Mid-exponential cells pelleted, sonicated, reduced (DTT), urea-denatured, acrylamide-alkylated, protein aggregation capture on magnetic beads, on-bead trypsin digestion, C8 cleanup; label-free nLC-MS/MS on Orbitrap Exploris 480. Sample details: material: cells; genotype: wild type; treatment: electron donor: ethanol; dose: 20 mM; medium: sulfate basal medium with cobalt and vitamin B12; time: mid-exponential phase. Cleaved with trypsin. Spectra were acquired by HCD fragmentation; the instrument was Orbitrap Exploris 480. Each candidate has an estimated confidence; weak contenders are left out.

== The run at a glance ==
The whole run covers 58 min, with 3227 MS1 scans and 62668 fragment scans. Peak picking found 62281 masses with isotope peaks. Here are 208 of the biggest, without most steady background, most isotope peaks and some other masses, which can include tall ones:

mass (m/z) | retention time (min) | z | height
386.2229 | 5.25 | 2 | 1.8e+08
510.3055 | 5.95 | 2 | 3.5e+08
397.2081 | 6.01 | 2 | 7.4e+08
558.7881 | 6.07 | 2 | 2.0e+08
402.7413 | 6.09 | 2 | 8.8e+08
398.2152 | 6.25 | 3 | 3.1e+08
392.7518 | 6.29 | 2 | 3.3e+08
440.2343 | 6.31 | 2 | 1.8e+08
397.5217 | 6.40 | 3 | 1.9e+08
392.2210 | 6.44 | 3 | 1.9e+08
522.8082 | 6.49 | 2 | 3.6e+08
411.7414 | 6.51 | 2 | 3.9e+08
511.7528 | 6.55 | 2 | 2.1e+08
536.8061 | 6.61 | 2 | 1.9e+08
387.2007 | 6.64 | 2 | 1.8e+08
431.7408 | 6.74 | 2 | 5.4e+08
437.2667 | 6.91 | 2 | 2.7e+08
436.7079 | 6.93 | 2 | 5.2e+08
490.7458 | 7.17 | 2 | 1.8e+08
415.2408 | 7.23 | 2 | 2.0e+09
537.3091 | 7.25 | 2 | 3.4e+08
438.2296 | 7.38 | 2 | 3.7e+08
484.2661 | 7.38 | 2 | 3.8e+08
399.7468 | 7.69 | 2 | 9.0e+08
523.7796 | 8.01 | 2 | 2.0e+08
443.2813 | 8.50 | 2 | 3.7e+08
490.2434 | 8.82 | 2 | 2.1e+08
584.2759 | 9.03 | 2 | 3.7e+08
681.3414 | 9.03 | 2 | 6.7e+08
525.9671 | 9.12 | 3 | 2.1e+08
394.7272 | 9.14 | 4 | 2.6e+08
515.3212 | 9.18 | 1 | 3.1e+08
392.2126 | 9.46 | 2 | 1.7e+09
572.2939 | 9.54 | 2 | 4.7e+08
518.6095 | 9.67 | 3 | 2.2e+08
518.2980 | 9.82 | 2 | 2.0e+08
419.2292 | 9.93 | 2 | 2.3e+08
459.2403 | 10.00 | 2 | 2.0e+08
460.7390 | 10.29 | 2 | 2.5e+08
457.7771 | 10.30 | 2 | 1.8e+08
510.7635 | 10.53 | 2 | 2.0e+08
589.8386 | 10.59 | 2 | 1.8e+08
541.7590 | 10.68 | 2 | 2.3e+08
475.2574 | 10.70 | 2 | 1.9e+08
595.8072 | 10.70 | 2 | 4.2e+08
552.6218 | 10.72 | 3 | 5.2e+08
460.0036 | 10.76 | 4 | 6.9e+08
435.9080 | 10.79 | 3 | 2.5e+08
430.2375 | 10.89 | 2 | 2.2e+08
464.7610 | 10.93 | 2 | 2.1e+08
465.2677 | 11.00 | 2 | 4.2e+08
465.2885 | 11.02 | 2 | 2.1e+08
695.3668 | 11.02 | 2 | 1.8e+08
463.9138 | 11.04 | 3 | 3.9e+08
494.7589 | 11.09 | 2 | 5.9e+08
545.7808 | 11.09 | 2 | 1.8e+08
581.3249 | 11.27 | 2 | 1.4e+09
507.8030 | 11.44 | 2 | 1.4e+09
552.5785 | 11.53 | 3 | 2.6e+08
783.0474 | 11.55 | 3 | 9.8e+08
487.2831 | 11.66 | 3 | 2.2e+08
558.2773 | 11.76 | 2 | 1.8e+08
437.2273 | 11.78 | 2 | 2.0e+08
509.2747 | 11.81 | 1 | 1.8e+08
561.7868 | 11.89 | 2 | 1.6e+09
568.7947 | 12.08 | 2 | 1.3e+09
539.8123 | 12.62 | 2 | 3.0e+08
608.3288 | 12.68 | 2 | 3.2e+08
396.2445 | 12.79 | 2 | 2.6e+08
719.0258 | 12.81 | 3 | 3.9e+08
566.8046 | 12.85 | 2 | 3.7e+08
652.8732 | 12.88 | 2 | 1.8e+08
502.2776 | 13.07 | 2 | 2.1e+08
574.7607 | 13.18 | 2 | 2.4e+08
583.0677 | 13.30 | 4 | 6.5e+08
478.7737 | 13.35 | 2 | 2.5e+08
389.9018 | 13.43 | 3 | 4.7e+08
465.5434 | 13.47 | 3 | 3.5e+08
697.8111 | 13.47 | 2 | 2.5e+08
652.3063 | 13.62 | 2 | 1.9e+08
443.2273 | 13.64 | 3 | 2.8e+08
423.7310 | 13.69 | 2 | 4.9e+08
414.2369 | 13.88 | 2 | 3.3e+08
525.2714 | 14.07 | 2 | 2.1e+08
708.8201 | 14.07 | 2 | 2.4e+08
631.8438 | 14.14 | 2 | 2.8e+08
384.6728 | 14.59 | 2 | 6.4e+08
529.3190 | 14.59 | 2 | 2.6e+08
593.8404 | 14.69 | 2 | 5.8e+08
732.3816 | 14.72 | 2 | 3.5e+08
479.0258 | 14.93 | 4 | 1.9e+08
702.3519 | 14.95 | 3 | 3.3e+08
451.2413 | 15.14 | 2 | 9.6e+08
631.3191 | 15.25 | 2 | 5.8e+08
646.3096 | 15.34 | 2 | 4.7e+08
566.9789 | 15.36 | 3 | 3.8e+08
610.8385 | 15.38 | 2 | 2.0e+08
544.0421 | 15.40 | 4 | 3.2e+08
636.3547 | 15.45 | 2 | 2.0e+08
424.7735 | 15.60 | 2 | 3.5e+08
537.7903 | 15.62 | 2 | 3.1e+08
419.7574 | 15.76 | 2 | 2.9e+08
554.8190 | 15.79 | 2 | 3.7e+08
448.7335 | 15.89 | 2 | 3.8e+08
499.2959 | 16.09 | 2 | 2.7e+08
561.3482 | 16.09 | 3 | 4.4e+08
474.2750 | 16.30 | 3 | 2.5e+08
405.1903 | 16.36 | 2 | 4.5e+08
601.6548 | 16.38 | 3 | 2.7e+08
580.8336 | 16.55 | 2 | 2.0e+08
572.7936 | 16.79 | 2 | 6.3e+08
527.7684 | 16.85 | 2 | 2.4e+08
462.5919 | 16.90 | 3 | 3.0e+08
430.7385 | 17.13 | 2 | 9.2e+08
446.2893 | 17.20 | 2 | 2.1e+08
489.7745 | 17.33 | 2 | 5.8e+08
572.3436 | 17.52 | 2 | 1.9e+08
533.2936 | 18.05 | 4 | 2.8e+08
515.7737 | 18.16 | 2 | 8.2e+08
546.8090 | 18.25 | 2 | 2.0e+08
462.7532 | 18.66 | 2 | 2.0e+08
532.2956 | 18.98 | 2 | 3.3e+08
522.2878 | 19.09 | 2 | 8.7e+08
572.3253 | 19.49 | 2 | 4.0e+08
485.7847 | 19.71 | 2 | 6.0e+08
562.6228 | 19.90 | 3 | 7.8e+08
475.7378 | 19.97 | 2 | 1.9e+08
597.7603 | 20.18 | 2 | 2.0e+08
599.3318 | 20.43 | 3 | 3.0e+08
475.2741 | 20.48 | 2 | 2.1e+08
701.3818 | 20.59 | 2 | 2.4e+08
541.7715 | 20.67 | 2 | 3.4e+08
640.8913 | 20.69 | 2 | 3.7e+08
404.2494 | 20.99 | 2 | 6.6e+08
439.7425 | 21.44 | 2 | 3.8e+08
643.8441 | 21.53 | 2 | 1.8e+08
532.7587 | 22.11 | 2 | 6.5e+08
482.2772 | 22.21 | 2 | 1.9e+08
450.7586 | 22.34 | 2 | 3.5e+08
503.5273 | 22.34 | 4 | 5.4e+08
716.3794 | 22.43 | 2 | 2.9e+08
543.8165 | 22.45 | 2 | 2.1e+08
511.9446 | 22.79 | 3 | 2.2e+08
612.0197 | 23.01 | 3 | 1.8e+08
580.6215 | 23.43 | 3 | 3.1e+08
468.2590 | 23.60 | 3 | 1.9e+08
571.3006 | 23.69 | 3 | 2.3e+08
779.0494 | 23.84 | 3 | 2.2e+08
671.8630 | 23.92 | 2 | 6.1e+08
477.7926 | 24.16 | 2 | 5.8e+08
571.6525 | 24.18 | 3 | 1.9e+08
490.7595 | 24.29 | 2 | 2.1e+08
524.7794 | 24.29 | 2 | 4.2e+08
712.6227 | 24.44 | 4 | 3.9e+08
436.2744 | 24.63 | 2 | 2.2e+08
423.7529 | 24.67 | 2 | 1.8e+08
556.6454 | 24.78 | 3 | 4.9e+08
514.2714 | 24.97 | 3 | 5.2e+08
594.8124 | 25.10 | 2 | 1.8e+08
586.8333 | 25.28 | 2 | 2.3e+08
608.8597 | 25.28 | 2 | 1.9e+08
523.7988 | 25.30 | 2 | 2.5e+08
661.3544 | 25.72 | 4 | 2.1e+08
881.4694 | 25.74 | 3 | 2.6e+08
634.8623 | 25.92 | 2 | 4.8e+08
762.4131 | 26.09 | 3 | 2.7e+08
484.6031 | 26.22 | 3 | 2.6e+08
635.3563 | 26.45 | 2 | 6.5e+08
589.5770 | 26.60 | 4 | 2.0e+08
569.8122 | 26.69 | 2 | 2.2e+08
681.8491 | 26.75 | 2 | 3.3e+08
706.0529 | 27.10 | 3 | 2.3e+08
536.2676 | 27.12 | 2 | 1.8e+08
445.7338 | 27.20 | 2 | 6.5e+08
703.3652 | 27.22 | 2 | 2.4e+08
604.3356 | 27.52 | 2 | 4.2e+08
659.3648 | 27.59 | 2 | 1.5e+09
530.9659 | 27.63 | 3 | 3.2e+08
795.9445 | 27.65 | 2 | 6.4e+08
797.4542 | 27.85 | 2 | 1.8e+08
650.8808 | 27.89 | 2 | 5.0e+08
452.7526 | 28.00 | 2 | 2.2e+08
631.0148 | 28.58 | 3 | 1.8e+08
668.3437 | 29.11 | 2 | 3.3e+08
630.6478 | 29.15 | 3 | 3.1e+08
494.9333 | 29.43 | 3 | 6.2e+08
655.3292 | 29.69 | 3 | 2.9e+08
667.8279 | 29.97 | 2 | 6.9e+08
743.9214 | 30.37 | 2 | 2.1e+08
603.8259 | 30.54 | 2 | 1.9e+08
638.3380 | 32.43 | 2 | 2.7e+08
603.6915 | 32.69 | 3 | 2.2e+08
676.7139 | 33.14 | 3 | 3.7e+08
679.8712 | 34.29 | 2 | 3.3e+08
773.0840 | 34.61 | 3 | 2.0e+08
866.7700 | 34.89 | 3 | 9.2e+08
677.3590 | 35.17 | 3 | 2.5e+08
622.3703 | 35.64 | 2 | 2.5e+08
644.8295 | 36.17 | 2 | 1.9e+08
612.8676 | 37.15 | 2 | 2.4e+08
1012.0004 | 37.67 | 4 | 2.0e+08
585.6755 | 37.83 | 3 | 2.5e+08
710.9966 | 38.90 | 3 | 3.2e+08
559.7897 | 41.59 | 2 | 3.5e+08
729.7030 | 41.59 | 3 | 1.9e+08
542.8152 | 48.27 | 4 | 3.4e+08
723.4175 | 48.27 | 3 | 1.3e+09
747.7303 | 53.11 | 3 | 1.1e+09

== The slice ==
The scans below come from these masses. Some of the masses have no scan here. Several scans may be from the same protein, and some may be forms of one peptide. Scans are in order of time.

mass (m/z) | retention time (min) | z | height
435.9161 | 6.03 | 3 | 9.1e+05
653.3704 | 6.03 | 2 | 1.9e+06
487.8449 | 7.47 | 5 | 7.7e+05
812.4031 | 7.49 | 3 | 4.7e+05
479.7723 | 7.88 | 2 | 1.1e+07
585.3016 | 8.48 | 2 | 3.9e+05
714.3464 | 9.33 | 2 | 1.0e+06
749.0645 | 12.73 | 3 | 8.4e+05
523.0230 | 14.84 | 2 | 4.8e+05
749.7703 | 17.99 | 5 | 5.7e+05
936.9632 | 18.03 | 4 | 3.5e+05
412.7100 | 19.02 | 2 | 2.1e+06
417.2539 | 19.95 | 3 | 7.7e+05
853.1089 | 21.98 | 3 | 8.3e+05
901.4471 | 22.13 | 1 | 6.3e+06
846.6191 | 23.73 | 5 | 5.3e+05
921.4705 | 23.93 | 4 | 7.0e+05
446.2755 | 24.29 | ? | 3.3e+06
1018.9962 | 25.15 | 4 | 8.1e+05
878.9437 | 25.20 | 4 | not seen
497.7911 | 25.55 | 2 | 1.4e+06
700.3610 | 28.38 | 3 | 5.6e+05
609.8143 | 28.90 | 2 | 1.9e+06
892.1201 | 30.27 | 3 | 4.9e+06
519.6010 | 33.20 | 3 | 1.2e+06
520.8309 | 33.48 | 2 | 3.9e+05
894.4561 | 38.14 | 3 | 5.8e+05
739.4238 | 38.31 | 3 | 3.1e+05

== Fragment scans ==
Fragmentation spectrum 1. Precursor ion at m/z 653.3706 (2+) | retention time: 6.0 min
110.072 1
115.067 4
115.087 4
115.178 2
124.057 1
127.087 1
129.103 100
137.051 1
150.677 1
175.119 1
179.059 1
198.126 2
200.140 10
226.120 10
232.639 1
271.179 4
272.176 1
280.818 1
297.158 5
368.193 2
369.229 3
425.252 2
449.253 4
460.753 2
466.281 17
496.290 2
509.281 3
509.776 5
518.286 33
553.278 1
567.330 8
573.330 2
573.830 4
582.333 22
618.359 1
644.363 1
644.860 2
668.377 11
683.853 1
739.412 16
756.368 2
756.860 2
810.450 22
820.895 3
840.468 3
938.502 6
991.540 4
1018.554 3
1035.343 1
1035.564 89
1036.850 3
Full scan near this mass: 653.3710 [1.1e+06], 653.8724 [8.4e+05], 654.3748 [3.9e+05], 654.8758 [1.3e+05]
Rank 1: AAKPQAATTPPPR (99%)
From: Yip1 domain-containing protein (C3Y92_18430, A0A4P6HQN7, Solidesulfovibrio carbinolicus)
Peaks accounted for:
115.087 a2
175.119 y1
198.126 internal PQ-CO
200.140 internal AK
226.120 internal PQ
271.179 b3
272.176 y2
297.158 internal PQA
368.193 internal PQAA
369.229 y3
425.252 internal AKPQ
449.253 y4-NH3
460.753 b10-NH3++
466.281 y4
496.290 b5
509.281 b11-NH3++
509.776 y10-NH3++
518.286 y10++
567.330 b6
573.330 y11-H2O++
573.830 y11-NH3++
582.333 y11++
644.363 precursor-H2O++
644.860 precursor-NH3++
668.377 y6
739.412 b8
810.450 y8
840.468 b9
938.502 y9
1018.554 y10-NH3
1035.564 y10

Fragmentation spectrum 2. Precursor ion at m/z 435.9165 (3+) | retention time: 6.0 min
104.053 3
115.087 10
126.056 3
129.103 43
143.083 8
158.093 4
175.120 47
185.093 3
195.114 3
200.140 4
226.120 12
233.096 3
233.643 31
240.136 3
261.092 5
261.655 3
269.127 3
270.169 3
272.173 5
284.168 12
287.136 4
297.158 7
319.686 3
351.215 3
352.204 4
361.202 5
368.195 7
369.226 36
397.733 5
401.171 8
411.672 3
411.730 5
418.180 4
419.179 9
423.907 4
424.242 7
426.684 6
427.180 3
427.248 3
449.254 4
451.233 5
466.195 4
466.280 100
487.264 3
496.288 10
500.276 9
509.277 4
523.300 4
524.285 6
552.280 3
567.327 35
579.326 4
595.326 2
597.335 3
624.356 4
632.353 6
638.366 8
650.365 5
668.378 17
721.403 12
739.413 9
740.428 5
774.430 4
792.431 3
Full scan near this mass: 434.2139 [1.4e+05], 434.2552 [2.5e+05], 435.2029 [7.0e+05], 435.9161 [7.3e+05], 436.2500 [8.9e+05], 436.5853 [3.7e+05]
Same neutral mass as scan 1, at another charge and at about the same time. Recurring here: that scan's b5, b6, b8, y1, y2, y3, y4 and y6.
Rank 1: AAKPQAATTPPPR (99%)
From: Yip1 domain-containing protein (C3Y92_18430, A0A4P6HQN7, Solidesulfovibrio carbinolicus)
Peaks accounted for:
115.087 a2
143.083 b2
158.093 y1-NH3
175.120 y1
195.114 internal PP
200.140 internal AK
226.120 internal PQ
233.643 y4++
240.136 b5-NH3++
272.173 y2
284.168 b6++
297.158 internal PQA
319.686 b7++
351.215 y3-H2O
361.202 b8-H2O++
368.195 internal PQAA
369.226 y3
411.730 b9-H2O++
449.254 y4-NH3
466.280 y4
496.288 b5
509.277 b11-NH3++
567.327 b6
638.366 b7
650.365 y6-H2O
668.378 y6
721.403 b8-H2O
739.413 b8

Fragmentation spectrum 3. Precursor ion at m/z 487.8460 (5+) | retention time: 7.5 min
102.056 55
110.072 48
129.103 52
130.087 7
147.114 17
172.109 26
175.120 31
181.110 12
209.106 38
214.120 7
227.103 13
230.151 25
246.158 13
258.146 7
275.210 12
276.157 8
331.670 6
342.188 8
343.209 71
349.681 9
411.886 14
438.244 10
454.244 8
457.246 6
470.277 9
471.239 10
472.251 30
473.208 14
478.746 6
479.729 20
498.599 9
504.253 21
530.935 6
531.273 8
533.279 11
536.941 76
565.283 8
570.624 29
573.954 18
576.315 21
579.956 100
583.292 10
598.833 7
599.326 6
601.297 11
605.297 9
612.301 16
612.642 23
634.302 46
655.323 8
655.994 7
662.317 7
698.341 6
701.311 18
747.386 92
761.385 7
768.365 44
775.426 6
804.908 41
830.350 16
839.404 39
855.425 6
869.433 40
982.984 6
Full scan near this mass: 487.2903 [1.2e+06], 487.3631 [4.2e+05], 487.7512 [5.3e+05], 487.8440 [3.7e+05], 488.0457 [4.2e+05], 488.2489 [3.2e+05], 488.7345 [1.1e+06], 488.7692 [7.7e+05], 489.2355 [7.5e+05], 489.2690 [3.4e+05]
Rank 1: AARPHLEHQRPAEDEPEEPAR (99%)
From: Yip1 domain-containing protein (C3Y92_18430, A0A4P6HQN7, Solidesulfovibrio carbinolicus)
Peaks accounted for:
102.056 imm E
110.072 imm H
172.109 y3++
175.120 y1
227.103 internal EP
246.158 y2
258.146 b5-H2O++
343.209 y3
349.681 y6++
454.244 y4-H2O
472.251 y4
498.599 b13+++
536.941 b14+++
579.956 b15+++
583.292 y5-H2O
598.833 b10++
601.297 y5
612.301 b16+++
655.323 b17+++
698.341 y6
747.386 b13++
775.426 b7
804.908 b14++
869.433 b15++
Another precursor seems to contribute: HAYTPMEK (2+, m/z 488.73): y1 147.114, b2 209.106, y2 276.157, y4 504.253, y5 605.297, b6 701.311, y6 768.365, b7 830.350, y7 839.404

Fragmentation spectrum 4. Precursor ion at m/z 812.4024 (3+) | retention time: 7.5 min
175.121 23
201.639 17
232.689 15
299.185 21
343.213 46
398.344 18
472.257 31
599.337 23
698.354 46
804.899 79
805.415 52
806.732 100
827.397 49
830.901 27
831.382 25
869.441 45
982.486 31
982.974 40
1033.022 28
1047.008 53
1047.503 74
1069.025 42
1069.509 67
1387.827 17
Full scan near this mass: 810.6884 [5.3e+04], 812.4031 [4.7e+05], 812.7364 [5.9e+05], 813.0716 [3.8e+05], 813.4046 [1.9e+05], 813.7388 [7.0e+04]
The same neutral mass as scan 3, at another charge and at about the same time. Shared peaks include scan 3's b14++, b15++, y1, y3, y4 and y6.
Rank 1: AARPHLEHQRPAEDEPEEPAR (90%)
From: Yip1 domain-containing protein (C3Y92_18430, A0A4P6HQN7, Solidesulfovibrio carbinolicus)
Peaks accounted for:
175.121 y1
299.185 b3
343.213 y3
472.257 y4
698.354 y6
804.899 b14++
806.732 precursor-NH3+++
827.397 y7
830.901 y14++
869.441 b15++
982.486 b17++
1047.008 b18++
1047.503 b18++ isotope
1069.025 y18++

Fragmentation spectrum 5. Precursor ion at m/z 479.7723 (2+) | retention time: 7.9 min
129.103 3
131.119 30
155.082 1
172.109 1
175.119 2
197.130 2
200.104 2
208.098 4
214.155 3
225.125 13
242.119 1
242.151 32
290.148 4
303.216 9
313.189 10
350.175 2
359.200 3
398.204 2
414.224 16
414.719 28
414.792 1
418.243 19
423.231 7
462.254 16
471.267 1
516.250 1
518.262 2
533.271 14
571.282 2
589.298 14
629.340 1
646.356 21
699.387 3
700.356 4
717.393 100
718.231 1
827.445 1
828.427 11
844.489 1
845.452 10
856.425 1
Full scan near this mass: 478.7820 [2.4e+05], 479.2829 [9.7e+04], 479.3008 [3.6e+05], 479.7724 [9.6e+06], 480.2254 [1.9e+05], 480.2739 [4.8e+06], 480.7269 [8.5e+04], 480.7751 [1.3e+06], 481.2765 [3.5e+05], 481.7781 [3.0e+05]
Rank 1: LQALDDRK (99%)
From: Yip1 domain-containing protein (C3Y92_18430, A0A4P6HQN7, Solidesulfovibrio carbinolicus)
Peaks accounted for:
129.103 y1-H2O
172.109 internal QA-CO
200.104 internal QA
214.155 a2
225.125 b2-NH3
242.151 b2
303.216 y2
313.189 b3
359.200 y6++
398.204 b7-NH3++
414.224 y7-H2O++
414.719 y7-NH3++
418.243 y3
423.231 y7++
533.271 y4
646.356 y5
699.387 y6-H2O
717.393 y6
827.445 y7-H2O
828.427 y7-NH3
845.452 y7

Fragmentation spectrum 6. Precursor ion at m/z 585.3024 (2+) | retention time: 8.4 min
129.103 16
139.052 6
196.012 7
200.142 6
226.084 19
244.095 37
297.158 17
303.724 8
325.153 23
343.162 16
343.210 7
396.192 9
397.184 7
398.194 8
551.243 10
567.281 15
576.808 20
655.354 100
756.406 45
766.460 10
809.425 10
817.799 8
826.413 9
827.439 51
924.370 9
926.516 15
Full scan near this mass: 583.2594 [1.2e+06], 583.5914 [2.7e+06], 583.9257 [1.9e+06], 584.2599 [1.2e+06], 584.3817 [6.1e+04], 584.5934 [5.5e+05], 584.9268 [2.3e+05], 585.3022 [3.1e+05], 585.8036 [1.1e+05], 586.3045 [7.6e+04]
Rank 1: ENVATPSQPAR (99%)
From: Yip1 domain-containing protein (C3Y92_18430, A0A4P6HQN7, Solidesulfovibrio carbinolicus)
Peaks accounted for:
226.084 b2-H2O
244.095 b2
297.158 internal QPA
325.153 b3-H2O
343.162 b3
343.210 y3
396.192 b4-H2O
655.354 y6
756.406 y7
809.425 y8-H2O
827.439 y8
926.516 y9

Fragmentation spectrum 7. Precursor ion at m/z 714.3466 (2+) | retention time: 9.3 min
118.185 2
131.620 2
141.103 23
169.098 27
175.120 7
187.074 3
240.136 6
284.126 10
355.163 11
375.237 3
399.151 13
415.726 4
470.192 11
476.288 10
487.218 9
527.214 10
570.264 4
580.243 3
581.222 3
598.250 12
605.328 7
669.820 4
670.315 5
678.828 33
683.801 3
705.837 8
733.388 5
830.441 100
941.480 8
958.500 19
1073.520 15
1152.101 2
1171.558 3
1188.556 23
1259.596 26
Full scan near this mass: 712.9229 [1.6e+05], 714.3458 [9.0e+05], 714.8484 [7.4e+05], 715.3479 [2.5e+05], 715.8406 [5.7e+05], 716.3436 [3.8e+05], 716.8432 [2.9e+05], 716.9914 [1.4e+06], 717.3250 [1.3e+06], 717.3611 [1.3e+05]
Rank 1: APADDQPQETTVR (99%)
From: Yip1 domain-containing protein (C3Y92_18430, A0A4P6HQN7, Solidesulfovibrio carbinolicus)
Peaks accounted for:
141.103 a2
169.098 b2
175.120 y1
187.074 internal AD
240.136 b3
284.126 internal PAD
355.163 b4
375.237 y3
399.151 internal PADD
415.726 y7++
470.192 b5
476.288 y4
527.214 internal PADDQ
580.243 b6-H2O
581.222 b6-NH3
598.250 b6
605.328 y5
669.820 y12-H2O++
670.315 y12-NH3++
678.828 y12++
705.837 precursor-NH3++
733.388 y6
830.441 y7
941.480 y8-NH3
958.500 y8
1073.520 y9
1188.556 y10
1259.596 y11

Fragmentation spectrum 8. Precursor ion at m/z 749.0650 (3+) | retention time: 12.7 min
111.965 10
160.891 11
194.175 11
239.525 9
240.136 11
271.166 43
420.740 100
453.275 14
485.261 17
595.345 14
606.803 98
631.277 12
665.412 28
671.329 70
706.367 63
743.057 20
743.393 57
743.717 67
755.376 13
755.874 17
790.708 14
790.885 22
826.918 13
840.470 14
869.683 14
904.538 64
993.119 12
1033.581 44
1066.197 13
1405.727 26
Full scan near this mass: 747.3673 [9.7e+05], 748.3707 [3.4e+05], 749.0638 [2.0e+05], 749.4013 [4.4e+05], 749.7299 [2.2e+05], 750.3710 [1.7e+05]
Rank 1: RRLDALDEQDEPAAPPRPAK (90%)
From: Yip1 domain-containing protein (C3Y92_18430, A0A4P6HQN7, Solidesulfovibrio carbinolicus)
Peaks accounted for:
240.136 internal PAA
271.166 b4++
420.740 b7++
485.261 b8++
606.803 b10++
665.412 y6
671.329 b11++
743.057 precursor-H2O+++
743.393 precursor-NH3+++
755.376 b13++
755.874 b13++ isotope
790.885 b14++
840.470 b7
904.538 y9
1033.581 y10
1405.727 y13

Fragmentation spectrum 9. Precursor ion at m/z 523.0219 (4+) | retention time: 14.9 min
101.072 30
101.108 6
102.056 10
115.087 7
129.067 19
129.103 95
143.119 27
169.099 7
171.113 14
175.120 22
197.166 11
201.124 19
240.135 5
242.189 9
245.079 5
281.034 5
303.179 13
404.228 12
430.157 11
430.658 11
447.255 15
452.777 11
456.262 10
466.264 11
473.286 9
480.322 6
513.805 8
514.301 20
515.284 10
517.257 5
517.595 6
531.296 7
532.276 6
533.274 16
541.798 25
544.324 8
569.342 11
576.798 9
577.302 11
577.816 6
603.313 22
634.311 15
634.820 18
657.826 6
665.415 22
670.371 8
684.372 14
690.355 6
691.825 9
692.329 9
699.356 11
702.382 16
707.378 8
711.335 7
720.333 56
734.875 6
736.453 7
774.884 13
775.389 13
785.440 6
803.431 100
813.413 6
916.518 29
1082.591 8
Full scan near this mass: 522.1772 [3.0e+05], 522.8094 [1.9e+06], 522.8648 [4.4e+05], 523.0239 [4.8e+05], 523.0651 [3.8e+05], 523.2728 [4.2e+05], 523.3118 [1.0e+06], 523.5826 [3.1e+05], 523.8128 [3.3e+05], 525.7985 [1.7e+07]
Rank 1: RLDALDEQDEPAAPPRPAK (85%)
From: Yip1 domain-containing protein (C3Y92_18430, A0A4P6HQN7, Solidesulfovibrio carbinolicus)
Peaks accounted for:
101.072 imm Q
101.108 imm K
102.056 imm E
129.103 y1-H2O
201.124 y2-NH3
452.777 y9++
456.262 b4
569.342 b5
665.415 y6
684.372 b6
736.453 y7
813.413 b7
Another precursor seems to contribute: KITVAELDR (2+, m/z 522.81): y1 175.120, b2 242.189, y4 532.276, y5 603.313, y6 702.382, y7 803.431, y8 916.518

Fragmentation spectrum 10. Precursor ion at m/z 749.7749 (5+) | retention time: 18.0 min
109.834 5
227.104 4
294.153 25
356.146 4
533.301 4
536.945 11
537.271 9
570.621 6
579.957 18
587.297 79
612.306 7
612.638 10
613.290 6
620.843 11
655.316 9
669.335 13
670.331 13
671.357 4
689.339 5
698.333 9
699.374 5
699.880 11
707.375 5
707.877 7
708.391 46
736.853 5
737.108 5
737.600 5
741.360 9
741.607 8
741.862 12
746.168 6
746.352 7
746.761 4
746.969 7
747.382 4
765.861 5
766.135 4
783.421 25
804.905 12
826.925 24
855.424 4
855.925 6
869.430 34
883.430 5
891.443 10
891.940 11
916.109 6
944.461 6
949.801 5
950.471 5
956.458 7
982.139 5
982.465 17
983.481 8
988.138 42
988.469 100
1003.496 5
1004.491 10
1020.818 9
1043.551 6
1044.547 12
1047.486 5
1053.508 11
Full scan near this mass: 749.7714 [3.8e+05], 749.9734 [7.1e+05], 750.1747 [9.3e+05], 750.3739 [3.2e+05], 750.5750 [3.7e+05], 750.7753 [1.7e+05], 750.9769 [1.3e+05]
Relative to scan 3, the neutral mass is about 1309.64 Da heavier. Shared peaks include scan 3's b13++, b14++, b14+++, b15++, b15+++, b16+++ and b17+++. Moved by the same mass, divided by the ion's charge: that scan's y3++ to 826.925 (y14++ here), y6++ to 1004.491 (y17++ here).
Rank 1: AARPHLEHQRPAEDEPEEPARETVTDPVPWER (90%)
From: Yip1 domain-containing protein (C3Y92_18430, A0A4P6HQN7, Solidesulfovibrio carbinolicus)
Peaks accounted for:
227.104 internal EP
294.153 y4++
356.146 internal EPE
533.301 b5
536.945 b14+++
579.957 b15+++
587.297 y4
612.306 b16+++
612.638 b16+++ isotope
655.316 b17+++
669.335 y5-NH3
698.333 b18+++
746.168 precursor-H2O^5
746.352 precursor-NH3^5
747.382 b13++
783.421 y6
804.905 b14++
826.925 y14++
869.430 b15++
891.443 y15++
891.940 y15++ isotope
916.109 b24+++
949.801 b25+++
982.465 b17++
988.138 b26+++
988.469 b26+++ isotope
1004.491 y17++
1053.508 b28+++

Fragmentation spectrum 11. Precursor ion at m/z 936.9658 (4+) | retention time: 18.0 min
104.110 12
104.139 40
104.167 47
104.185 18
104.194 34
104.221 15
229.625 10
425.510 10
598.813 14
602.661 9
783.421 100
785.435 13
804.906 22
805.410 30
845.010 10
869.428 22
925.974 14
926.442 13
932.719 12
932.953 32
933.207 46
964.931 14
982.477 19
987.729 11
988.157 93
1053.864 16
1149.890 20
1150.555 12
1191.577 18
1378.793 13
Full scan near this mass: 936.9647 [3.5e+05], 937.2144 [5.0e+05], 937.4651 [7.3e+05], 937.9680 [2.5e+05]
The same neutral mass as scan 10, at another charge and at about the same time. The peaks in common include that scan's b14++, b15++, b17++ and y6.
Rank 1: AARPHLEHQRPAEDEPEEPARETVTDPVPWER (60%)
From: Yip1 domain-containing protein (C3Y92_18430, A0A4P6HQN7, Solidesulfovibrio carbinolicus), if the peptide is right
Peaks accounted for:
783.421 y6
804.906 b14++
805.410 b14++ isotope
869.428 b15++
982.477 b17++

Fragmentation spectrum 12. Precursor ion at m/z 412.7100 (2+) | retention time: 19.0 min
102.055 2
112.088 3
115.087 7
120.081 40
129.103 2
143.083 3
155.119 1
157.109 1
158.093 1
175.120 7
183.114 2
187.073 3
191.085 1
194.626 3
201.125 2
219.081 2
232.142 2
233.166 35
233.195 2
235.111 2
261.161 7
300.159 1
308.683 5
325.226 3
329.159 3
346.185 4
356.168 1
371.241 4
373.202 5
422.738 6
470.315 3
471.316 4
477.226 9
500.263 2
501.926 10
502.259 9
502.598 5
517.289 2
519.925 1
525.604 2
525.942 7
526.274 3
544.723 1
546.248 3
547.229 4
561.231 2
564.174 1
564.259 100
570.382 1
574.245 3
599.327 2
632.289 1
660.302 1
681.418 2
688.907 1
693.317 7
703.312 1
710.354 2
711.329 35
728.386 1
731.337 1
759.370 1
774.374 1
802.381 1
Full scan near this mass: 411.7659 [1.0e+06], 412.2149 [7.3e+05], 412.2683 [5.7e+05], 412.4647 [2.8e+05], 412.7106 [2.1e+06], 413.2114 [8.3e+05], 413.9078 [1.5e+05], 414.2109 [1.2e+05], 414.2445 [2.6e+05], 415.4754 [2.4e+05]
Rank 1: LFSMNGR (99%)
From: tRNA(5-methylaminomethyl-2-thiouridylate) methyltransferase (C3Y92_01510, A0A4P6HGC1, Solidesulfovibrio carbinolicus)
Peaks accounted for:
112.088 imm R-NH3
120.081 imm F
157.109 y1-H2O
158.093 y1-NH3
175.120 y1
191.085 internal SM-CO
219.081 internal SM
232.142 y2
233.166 a2
235.111 internal FS
261.161 b2
329.159 y3-NH3
346.185 y3
356.168 y6++
477.226 y4
546.248 y5-H2O
547.229 y5-NH3
564.259 y5
632.289 b6-H2O
693.317 y6-H2O
711.329 y6

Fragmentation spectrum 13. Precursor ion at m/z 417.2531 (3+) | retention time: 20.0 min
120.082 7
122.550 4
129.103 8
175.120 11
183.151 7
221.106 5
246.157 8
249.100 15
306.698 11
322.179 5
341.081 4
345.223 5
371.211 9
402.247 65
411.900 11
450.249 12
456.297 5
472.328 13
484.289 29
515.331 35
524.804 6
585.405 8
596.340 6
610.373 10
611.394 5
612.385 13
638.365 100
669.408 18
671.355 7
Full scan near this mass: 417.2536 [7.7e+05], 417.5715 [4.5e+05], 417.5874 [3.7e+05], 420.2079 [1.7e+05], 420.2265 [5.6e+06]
Rank 1: VRDLPGPLGVAR (99%)
From: tRNA(5-methylaminomethyl-2-thiouridylate) methyltransferase (C3Y92_01510, A0A4P6HGC1, Solidesulfovibrio carbinolicus)
Peaks accounted for:
175.120 y1
246.157 y2
306.698 y6++
345.223 y3
402.247 y4
456.297 a4
484.289 b4
515.331 y5
610.373 a6
612.385 y6
638.365 b6
669.408 y7

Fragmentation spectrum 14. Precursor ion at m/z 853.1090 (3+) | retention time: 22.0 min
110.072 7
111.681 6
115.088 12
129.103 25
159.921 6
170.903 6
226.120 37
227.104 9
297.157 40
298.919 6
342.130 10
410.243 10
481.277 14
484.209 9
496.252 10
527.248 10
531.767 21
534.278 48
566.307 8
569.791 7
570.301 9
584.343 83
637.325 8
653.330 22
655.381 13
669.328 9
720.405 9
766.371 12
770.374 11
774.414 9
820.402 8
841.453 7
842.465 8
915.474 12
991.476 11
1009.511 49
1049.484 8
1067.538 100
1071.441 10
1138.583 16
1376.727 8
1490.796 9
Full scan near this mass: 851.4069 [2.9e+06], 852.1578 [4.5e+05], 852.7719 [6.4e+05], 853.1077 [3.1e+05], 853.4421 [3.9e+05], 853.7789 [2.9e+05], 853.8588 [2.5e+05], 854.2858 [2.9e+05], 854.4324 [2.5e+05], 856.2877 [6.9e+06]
Rank 1: ATAPQAETPAAPQALAPEDAAPPAATK with an M+1 precursor (90%)
From: Yip1 domain-containing protein (C3Y92_18430, A0A4P6HQN7, Solidesulfovibrio carbinolicus)
Peaks accounted for:
129.103 y1-H2O
226.120 b3-H2O
227.104 internal PE
297.157 internal APQ
342.130 internal PED
410.243 internal PQAL
481.277 internal PQALA
484.209 internal PEDAA
527.248 internal PQAET
534.278 y11++
569.791 y12++
584.343 y6
653.330 y14-NH3++
655.381 y7
669.328 b7
770.374 b8
774.414 y16++
841.453 y9
991.476 b11-H2O
1009.511 b11
1067.538 y11
1138.583 y12

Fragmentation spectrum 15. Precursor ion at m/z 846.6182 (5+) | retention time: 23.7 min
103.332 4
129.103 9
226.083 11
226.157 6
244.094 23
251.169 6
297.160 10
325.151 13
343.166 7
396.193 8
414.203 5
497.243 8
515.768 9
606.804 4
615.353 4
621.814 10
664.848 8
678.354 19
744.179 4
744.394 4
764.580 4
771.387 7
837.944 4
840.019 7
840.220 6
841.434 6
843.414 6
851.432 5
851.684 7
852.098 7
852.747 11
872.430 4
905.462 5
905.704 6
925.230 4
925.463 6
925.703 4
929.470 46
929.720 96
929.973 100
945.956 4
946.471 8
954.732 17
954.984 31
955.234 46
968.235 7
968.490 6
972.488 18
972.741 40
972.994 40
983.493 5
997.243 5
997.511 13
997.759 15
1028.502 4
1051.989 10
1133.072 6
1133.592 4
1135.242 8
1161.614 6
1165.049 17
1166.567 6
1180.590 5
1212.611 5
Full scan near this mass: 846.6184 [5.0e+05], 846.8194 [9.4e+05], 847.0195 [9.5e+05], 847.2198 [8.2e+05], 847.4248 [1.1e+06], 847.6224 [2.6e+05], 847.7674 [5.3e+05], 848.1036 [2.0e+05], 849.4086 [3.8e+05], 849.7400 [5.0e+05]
Rank 1: ENVATPSQPARQPGLEPKPEPDFSDADIPDETPSDVARR (90%)
From: Yip1 domain-containing protein (C3Y92_18430, A0A4P6HQN7, Solidesulfovibrio carbinolicus)
Peaks accounted for:
226.083 b2-H2O
244.094 b2
251.169 y4++
325.151 b3-H2O
343.166 b3
396.193 b4-H2O
414.203 b4
497.243 b5-H2O
515.768 y9++
621.814 y11++
678.354 y12++
771.387 y14++
872.430 y16++
945.956 y17++
1051.989 y19++
1133.592 b11-H2O
1165.049 y21++

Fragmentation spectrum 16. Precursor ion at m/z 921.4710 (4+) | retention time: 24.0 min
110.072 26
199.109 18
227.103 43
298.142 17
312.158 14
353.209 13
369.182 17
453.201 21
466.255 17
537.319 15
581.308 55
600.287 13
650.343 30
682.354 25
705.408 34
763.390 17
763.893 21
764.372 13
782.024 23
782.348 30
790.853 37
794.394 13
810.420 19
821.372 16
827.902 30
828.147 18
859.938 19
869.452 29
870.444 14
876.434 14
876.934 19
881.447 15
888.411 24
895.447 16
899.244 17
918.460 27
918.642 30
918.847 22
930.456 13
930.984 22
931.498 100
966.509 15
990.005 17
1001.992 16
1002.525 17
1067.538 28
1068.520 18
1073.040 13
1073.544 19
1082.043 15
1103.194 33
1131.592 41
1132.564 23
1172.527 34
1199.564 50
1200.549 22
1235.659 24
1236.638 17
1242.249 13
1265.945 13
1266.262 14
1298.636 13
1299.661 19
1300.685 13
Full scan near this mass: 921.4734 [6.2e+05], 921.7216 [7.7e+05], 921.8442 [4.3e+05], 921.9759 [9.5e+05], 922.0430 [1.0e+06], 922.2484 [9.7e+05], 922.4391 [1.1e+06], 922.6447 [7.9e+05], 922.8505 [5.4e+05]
Rank 1: ARVEQGLDPTPAPESVAAAAPEPEPEAAPEPAPAPPR (90%)
From: Yip1 domain-containing protein (C3Y92_18430, A0A4P6HQN7, Solidesulfovibrio carbinolicus)
Peaks accounted for:
298.142 internal APE
353.209 y7++
369.182 internal AAPE
453.201 internal PEPE
466.255 y9++
537.319 y5
650.343 y13++
705.408 y7
763.390 y15++
763.893 y15++ isotope
827.902 y16++
859.938 b17++
869.452 b8
876.434 y17++
876.934 y17++ isotope
895.447 b18++
930.984 b19++
931.498 y9
966.509 b9
1002.525 y10
1067.538 b10
1235.659 b12
1299.661 y13

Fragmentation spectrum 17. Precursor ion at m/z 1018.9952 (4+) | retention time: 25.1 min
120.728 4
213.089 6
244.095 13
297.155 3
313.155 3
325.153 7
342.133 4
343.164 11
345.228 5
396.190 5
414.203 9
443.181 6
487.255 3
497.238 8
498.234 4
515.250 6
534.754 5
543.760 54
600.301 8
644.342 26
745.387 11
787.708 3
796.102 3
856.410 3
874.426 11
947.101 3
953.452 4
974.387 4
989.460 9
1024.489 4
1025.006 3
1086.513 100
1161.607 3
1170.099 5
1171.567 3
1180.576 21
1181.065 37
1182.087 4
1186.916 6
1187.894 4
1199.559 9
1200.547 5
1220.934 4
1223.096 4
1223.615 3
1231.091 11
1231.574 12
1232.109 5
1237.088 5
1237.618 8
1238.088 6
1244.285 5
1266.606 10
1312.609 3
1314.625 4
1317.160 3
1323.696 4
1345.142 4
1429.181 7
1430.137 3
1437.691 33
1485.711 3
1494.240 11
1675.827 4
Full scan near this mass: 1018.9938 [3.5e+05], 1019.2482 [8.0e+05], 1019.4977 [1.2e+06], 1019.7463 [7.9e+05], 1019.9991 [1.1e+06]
Against scan 15, the neutral mass is about 156.10 Da lighter. The peaks in common include that scan's b2, b3 and b4. Moved by the same mass, divided by the ion's charge: that scan's y11++ to 543.760 (y10++ here), y12++ to 600.301 (y11++ here).
Rank 1: ENVATPSQPARQPGLEPKPEPDFSDADIPDETPSDVAR (90%)
From: Yip1 domain-containing protein (C3Y92_18430, A0A4P6HQN7, Solidesulfovibrio carbinolicus)
Peaks accounted for:
213.089 internal PD
244.095 b2
297.155 internal QPA
313.155 internal PSQ
325.153 b3-H2O
342.133 internal EPD
343.164 b3
345.228 y3
396.190 b4-H2O
414.203 b4
443.181 internal PDET
487.255 a5
497.238 b5-H2O
515.250 b5
534.754 y10-H2O++
543.760 y10++
600.301 y11++
644.342 y6
745.387 y7
856.410 y8-H2O
874.426 y8
989.460 y9
1086.513 y10
1170.099 b22++
1186.916 y33+++
1199.559 y22++
1244.285 y35+++
1314.625 y12
1429.181 b27-NH3++
1437.691 b27++
1485.711 b28-NH3++
1494.240 b28++
1675.827 b16

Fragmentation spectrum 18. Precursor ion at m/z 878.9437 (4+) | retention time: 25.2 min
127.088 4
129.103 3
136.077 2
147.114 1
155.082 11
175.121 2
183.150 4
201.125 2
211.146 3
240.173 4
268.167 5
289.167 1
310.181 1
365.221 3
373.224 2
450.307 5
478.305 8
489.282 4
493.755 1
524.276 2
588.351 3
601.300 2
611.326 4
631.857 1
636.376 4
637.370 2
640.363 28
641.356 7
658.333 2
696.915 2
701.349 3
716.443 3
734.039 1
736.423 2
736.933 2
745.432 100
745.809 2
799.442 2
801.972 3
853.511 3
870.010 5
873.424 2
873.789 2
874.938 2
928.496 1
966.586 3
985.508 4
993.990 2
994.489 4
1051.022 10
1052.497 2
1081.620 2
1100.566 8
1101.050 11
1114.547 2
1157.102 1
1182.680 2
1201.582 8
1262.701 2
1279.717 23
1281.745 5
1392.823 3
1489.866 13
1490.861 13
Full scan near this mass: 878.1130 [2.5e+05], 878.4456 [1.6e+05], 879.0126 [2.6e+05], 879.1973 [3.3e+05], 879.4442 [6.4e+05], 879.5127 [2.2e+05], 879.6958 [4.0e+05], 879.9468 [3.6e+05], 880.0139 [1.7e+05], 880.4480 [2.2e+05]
Rank 1: unassigned

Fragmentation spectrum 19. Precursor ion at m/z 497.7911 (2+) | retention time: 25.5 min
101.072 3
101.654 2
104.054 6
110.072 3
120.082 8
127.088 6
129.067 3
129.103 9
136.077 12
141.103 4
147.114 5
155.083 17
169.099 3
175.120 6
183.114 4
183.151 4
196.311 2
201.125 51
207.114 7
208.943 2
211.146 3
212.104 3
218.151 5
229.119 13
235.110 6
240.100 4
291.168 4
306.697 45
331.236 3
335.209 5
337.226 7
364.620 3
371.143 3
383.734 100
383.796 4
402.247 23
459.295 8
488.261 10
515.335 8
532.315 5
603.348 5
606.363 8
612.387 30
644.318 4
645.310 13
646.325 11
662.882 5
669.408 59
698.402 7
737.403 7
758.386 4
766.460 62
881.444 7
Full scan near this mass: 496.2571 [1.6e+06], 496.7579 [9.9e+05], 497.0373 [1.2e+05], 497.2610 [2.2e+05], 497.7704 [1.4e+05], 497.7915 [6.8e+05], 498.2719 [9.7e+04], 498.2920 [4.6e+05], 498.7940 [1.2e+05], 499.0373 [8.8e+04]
Against scan 13, this peptide measures about 255.17 Da lighter. The peaks in common include that scan's y1, y4, y5, y6, y6++ and y7. Shifted by that mass: that scan's b4 to 229.119 (b2 here).
Rank 1: DLPGPLGVAR (99%)
From: tRNA(5-methylaminomethyl-2-thiouridylate) methyltransferase (C3Y92_01510, A0A4P6HGC1, Solidesulfovibrio carbinolicus)
Peaks accounted for:
127.088 internal PG-CO
155.083 internal PG
175.120 y1
183.151 internal LP-CO
201.125 a2
211.146 internal LP
229.119 b2
306.697 y6++
335.209 y7++
383.734 y8++
402.247 y4
515.335 y5
612.387 y6
669.408 y7
766.460 y8

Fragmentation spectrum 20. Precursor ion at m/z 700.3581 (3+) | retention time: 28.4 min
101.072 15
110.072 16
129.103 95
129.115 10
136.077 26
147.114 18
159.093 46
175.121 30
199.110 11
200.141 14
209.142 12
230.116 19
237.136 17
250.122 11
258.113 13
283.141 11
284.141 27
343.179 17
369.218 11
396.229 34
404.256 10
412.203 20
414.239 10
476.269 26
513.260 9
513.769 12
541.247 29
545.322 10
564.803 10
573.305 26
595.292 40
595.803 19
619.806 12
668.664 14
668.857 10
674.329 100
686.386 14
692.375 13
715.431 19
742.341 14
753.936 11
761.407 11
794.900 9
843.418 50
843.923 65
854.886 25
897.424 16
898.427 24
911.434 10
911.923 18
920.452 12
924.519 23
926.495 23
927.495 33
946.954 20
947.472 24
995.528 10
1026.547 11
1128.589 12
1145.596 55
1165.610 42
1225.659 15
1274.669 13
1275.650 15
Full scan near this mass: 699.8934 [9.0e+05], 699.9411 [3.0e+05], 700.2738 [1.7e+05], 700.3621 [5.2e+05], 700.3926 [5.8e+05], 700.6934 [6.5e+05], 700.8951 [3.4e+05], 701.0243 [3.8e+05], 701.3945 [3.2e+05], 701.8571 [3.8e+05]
Rank 1: QTAIPWQEPTWEEVKEK (99%)
From: tRNA(5-methylaminomethyl-2-thiouridylate) methyltransferase (C3Y92_01510, A0A4P6HGC1, Solidesulfovibrio carbinolicus)
Peaks accounted for:
101.072 a1
129.103 y1-H2O
147.114 y1
159.093 imm W
230.116 b2
283.141 b3-H2O
396.229 b4-H2O
404.256 y3
412.203 internal PWQ
414.239 b4
541.247 internal PWQE
573.305 y9++
761.407 y6
794.900 y12++
843.418 y13++
843.923 y13++ isotope
926.495 y15-H2O++
947.472 y7
1128.589 y9-NH3
1145.596 y9

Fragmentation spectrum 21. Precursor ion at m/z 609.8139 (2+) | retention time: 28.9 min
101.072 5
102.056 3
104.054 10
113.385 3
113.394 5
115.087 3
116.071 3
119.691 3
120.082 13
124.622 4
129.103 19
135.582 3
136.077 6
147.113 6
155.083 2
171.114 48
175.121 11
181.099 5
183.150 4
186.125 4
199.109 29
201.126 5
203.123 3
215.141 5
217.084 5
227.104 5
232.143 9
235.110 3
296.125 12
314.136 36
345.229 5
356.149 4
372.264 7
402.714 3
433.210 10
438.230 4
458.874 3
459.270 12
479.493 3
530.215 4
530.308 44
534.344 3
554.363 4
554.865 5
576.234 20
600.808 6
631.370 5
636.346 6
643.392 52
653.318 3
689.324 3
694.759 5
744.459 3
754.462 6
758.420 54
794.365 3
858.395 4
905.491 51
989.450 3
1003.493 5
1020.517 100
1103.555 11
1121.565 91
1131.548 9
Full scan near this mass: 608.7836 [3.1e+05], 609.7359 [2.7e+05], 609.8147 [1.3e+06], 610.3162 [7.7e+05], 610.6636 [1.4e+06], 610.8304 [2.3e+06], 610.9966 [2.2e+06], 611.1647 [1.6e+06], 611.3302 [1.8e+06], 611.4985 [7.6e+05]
Rank 1: PTDFDLANIGR (99%)
From: tRNA(5-methylaminomethyl-2-thiouridylate) methyltransferase (C3Y92_01510, A0A4P6HGC1, Solidesulfovibrio carbinolicus)
Peaks accounted for:
120.082 imm F
171.114 a2
175.121 y1
181.099 b2-H2O
199.109 b2
217.084 internal TD
232.143 y2
296.125 b3-H2O
314.136 b3
345.229 y3
459.270 y4
530.308 y5
576.234 b5
600.808 precursor-H2O++
643.392 y6
689.324 b6
758.420 y7
905.491 y8
1003.493 y9-NH3
1020.517 y9
1103.555 y10-H2O
1121.565 y10

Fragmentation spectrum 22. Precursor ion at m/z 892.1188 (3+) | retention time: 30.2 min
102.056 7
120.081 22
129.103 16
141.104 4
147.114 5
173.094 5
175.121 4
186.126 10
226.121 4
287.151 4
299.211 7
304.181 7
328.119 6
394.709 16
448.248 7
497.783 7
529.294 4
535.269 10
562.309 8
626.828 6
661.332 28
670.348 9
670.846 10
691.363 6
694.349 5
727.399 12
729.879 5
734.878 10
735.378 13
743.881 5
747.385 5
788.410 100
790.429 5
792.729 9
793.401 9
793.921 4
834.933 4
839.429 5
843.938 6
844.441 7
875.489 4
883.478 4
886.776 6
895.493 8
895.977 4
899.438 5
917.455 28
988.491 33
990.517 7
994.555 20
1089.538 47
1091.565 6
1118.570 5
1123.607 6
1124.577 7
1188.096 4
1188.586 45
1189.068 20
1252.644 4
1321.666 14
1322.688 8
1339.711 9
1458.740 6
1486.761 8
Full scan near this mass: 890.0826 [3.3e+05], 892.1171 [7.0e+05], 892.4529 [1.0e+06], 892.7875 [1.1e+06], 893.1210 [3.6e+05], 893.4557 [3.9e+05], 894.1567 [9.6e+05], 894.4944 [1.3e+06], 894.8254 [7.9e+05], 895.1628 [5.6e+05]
Rank 1: FRPQPTPAVEESFVTAEPGVSSWR (99%)
From: Yip1 domain-containing protein (C3Y92_18430, A0A4P6HQN7, Solidesulfovibrio carbinolicus)
Peaks accounted for:
102.056 imm E
120.081 imm F
173.094 internal TA
175.121 y1
226.121 internal PQ
287.151 b2-NH3
304.181 b2
394.709 y7++
448.248 b8++
497.783 b9++
529.294 b4
535.269 y4
562.309 b10++
626.828 b11++
661.332 b12-H2O++
670.348 b12++
670.846 b12++ isotope
691.363 y6
727.399 b6
734.878 b13-H2O++
735.378 b13-NH3++
743.881 b13++
788.410 y7
793.401 b14++
834.933 b15-H2O++
843.938 b15++
844.441 b15++ isotope
895.493 b8
899.438 y8-H2O
917.455 y8
988.491 y9
994.555 b9
1089.538 y10
1123.607 b10
1252.644 b11
1321.666 b12-H2O
1486.761 b13

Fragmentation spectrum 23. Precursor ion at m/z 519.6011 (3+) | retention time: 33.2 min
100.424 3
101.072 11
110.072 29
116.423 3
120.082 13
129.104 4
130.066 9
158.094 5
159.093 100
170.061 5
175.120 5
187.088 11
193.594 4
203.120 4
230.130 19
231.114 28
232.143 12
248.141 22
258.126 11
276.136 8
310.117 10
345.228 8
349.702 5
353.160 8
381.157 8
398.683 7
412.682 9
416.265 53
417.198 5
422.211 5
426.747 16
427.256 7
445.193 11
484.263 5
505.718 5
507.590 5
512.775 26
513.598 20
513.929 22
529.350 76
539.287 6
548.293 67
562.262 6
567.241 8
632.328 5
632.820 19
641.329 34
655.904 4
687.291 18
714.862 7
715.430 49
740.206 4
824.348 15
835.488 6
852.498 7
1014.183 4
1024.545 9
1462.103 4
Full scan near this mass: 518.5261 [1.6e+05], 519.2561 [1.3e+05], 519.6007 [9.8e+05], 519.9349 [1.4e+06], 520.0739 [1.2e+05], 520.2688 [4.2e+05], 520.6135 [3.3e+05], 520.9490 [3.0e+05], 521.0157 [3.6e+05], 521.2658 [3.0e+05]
Rank 1: QFWAGDHWLAIGR (99%)
From: tRNA(5-methylaminomethyl-2-thiouridylate) methyltransferase (C3Y92_01510, A0A4P6HGC1, Solidesulfovibrio carbinolicus)
Peaks accounted for:
101.072 a1
110.072 imm H
120.082 imm F
158.094 y1-NH3
159.093 imm W
175.120 y1
232.143 y2
248.141 a2
258.126 b2-H2O
276.136 b2
310.117 internal GDH
345.228 y3
349.702 y6-NH3++
381.157 internal AGDH
412.682 b7-H2O++
416.265 y4
426.747 y7++
445.193 b3-NH3
484.263 y8++
505.718 b8-H2O++
512.775 y9++
513.598 precursor-H2O+++
513.929 precursor-NH3+++
529.350 y5
539.287 y10-H2O++
548.293 y10++
562.262 b9-H2O++
632.328 y11-H2O++
632.820 y11-NH3++
641.329 y11++
687.291 b6-H2O
714.862 y12++
715.430 y6
824.348 b7-H2O
852.498 y7
1024.545 y9

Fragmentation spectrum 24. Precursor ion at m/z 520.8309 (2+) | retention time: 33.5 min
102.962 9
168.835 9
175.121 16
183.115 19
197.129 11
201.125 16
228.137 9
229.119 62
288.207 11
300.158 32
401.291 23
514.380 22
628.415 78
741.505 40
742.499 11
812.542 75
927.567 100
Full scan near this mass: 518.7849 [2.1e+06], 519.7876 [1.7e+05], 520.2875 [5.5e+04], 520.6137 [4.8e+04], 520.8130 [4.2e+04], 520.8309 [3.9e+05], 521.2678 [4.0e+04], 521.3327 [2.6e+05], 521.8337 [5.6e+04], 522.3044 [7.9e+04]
Rank 1: IDALNIIIR (99%)
From: tRNA(5-methylaminomethyl-2-thiouridylate) methyltransferase (C3Y92_01510, A0A4P6HGC1, Solidesulfovibrio carbinolicus)
Peaks accounted for:
175.121 y1
201.125 a2
228.137 internal LN
229.119 b2
288.207 y2
300.158 b3
401.291 y3
514.380 y4
628.415 y5
741.505 y6
812.542 y7
927.567 y8

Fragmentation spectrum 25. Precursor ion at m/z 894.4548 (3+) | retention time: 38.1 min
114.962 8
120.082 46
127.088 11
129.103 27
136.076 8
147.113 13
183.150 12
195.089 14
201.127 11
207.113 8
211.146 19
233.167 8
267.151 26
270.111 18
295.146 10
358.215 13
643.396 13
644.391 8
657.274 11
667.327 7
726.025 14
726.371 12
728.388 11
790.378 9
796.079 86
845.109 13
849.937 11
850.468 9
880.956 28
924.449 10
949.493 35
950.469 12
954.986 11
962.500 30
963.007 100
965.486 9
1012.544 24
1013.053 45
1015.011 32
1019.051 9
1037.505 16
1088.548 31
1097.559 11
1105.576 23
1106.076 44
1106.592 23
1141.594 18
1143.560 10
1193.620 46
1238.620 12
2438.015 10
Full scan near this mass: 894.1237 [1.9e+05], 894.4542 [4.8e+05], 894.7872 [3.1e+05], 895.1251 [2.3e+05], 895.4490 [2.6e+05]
Rank 1: FFPLFMHSTTPRPTDFDLANIGR with an M+1 precursor (90%)
From: tRNA(5-methylaminomethyl-2-thiouridylate) methyltransferase (C3Y92_01510, A0A4P6HGC1, Solidesulfovibrio carbinolicus)
Peaks accounted for:
120.082 imm F
267.151 a2
295.146 b2
358.215 internal FPL
643.396 y6
796.079 y21+++
845.109 y22+++
880.956 y16++
949.493 y17++
1015.011 y18++
1088.548 y19++
1193.620 y21++

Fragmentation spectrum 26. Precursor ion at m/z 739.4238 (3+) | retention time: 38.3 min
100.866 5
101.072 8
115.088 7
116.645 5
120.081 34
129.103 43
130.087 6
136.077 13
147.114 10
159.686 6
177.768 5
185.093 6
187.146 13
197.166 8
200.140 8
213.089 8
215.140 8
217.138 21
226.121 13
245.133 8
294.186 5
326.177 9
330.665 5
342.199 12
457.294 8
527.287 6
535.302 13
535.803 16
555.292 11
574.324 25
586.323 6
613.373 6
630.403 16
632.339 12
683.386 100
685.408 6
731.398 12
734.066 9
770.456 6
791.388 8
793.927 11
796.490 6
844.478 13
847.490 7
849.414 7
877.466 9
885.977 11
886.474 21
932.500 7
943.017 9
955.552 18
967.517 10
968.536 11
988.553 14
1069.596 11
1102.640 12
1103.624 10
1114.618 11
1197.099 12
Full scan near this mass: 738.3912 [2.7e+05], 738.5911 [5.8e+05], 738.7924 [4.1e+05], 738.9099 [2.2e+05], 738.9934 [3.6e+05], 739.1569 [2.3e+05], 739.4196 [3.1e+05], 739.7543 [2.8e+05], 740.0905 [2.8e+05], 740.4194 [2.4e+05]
Rank 1: KILFQPLDFFGNLPEGRPK (90%)
From: Yip1 domain-containing protein (C3Y92_18430, A0A4P6HQN7, Solidesulfovibrio carbinolicus)
Peaks accounted for:
101.072 imm Q
120.081 imm F
129.103 y1-H2O
130.087 y1-NH3
147.114 y1
326.177 internal PLD
342.199 y6++
457.294 y4
586.323 y5
613.373 b5-NH3
630.403 b5
683.386 y6
793.927 y14++
796.490 y7
955.552 b8
967.517 y9
1102.640 b9
1114.618 y10

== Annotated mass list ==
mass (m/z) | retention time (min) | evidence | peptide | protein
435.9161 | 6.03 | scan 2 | AAKPQAATTPPPR | Yip1 domain-containing protein (A0A4P6HQN7)
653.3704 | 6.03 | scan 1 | AAKPQAATTPPPR | Yip1 domain-containing protein (A0A4P6HQN7)
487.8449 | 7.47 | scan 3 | AARPHLEHQRPAEDEPEEPAR | Yip1 domain-containing protein (A0A4P6HQN7)
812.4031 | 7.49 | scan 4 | AARPHLEHQRPAEDEPEEPAR | Yip1 domain-containing protein (A0A4P6HQN7)
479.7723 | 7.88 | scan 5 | LQALDDRK | Yip1 domain-containing protein (A0A4P6HQN7)
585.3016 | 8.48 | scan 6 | ENVATPSQPAR | Yip1 domain-containing protein (A0A4P6HQN7)
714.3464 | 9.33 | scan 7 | APADDQPQETTVR | Yip1 domain-containing protein (A0A4P6HQN7)
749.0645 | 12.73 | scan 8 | RRLDALDEQDEPAAPPRPAK | Yip1 domain-containing protein (A0A4P6HQN7)
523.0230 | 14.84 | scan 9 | RLDALDEQDEPAAPPRPAK | Yip1 domain-containing protein (A0A4P6HQN7)
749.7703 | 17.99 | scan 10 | AARPHLEHQRPAEDEPEEPARETVTDPVPWER | Yip1 domain-containing protein (A0A4P6HQN7)
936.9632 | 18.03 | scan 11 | AARPHLEHQRPAEDEPEEPARETVTDPVPWER (uncertain) | Yip1 domain-containing protein (A0A4P6HQN7), if the peptide is right
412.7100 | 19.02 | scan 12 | LFSMNGR | tRNA(5-methylaminomethyl-2-thiouridylate) methyltransferase (A0A4P6HGC1)
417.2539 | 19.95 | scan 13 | VRDLPGPLGVAR | tRNA(5-methylaminomethyl-2-thiouridylate) methyltransferase (A0A4P6HGC1)
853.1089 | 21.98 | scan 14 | ATAPQAETPAAPQALAPEDAAPPAATK with an M+1 precursor | Yip1 domain-containing protein (A0A4P6HQN7)
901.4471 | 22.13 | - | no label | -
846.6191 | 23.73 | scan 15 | ENVATPSQPARQPGLEPKPEPDFSDADIPDETPSDVARR | Yip1 domain-containing protein (A0A4P6HQN7)
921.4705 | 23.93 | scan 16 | ARVEQGLDPTPAPESVAAAAPEPEPEAAPEPAPAPPR | Yip1 domain-containing protein (A0A4P6HQN7)
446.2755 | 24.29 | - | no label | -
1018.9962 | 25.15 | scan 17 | ENVATPSQPARQPGLEPKPEPDFSDADIPDETPSDVAR | Yip1 domain-containing protein (A0A4P6HQN7)
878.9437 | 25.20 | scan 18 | no label | -
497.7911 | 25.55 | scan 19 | DLPGPLGVAR | tRNA(5-methylaminomethyl-2-thiouridylate) methyltransferase (A0A4P6HGC1)
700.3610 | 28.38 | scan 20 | QTAIPWQEPTWEEVKEK | tRNA(5-methylaminomethyl-2-thiouridylate) methyltransferase (A0A4P6HGC1)
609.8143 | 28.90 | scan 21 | PTDFDLANIGR | tRNA(5-methylaminomethyl-2-thiouridylate) methyltransferase (A0A4P6HGC1)
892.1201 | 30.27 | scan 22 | FRPQPTPAVEESFVTAEPGVSSWR | Yip1 domain-containing protein (A0A4P6HQN7)
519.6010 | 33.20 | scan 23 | QFWAGDHWLAIGR | tRNA(5-methylaminomethyl-2-thiouridylate) methyltransferase (A0A4P6HGC1)
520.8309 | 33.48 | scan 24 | IDALNIIIR | tRNA(5-methylaminomethyl-2-thiouridylate) methyltransferase (A0A4P6HGC1)
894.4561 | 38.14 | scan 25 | FFPLFMHSTTPRPTDFDLANIGR with an M+1 precursor | tRNA(5-methylaminomethyl-2-thiouridylate) methyltransferase (A0A4P6HGC1)
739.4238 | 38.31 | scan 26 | KILFQPLDFFGNLPEGRPK | Yip1 domain-containing protein (A0A4P6HQN7)

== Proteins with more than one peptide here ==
- Scans 1, 2, 3, 4, 5, 6, 7, 8, 9, 10, 14, 15, 16, 17, 22 and 26: 14 peptides of Yip1 domain-containing protein (C3Y92_18430, A0A4P6HQN7, Solidesulfovibrio carbinolicus). These scans cover residues 38-61, 153-172, 185-223, 226-315, 326-365 and 381-399 of its 563 residues. Scan 11 may belong here too.
- Scans 12, 13, 19, 20, 21, 23, 24 and 25: 8 peptides of tRNA(5-methylaminomethyl-2-thiouridylate) methyltransferase (C3Y92_01510, A0A4P6HGC1, Solidesulfovibrio carbinolicus). These scans cover residues 123-131, 164-170, 205-240, 261-272 and 324-340 of its 355 residues.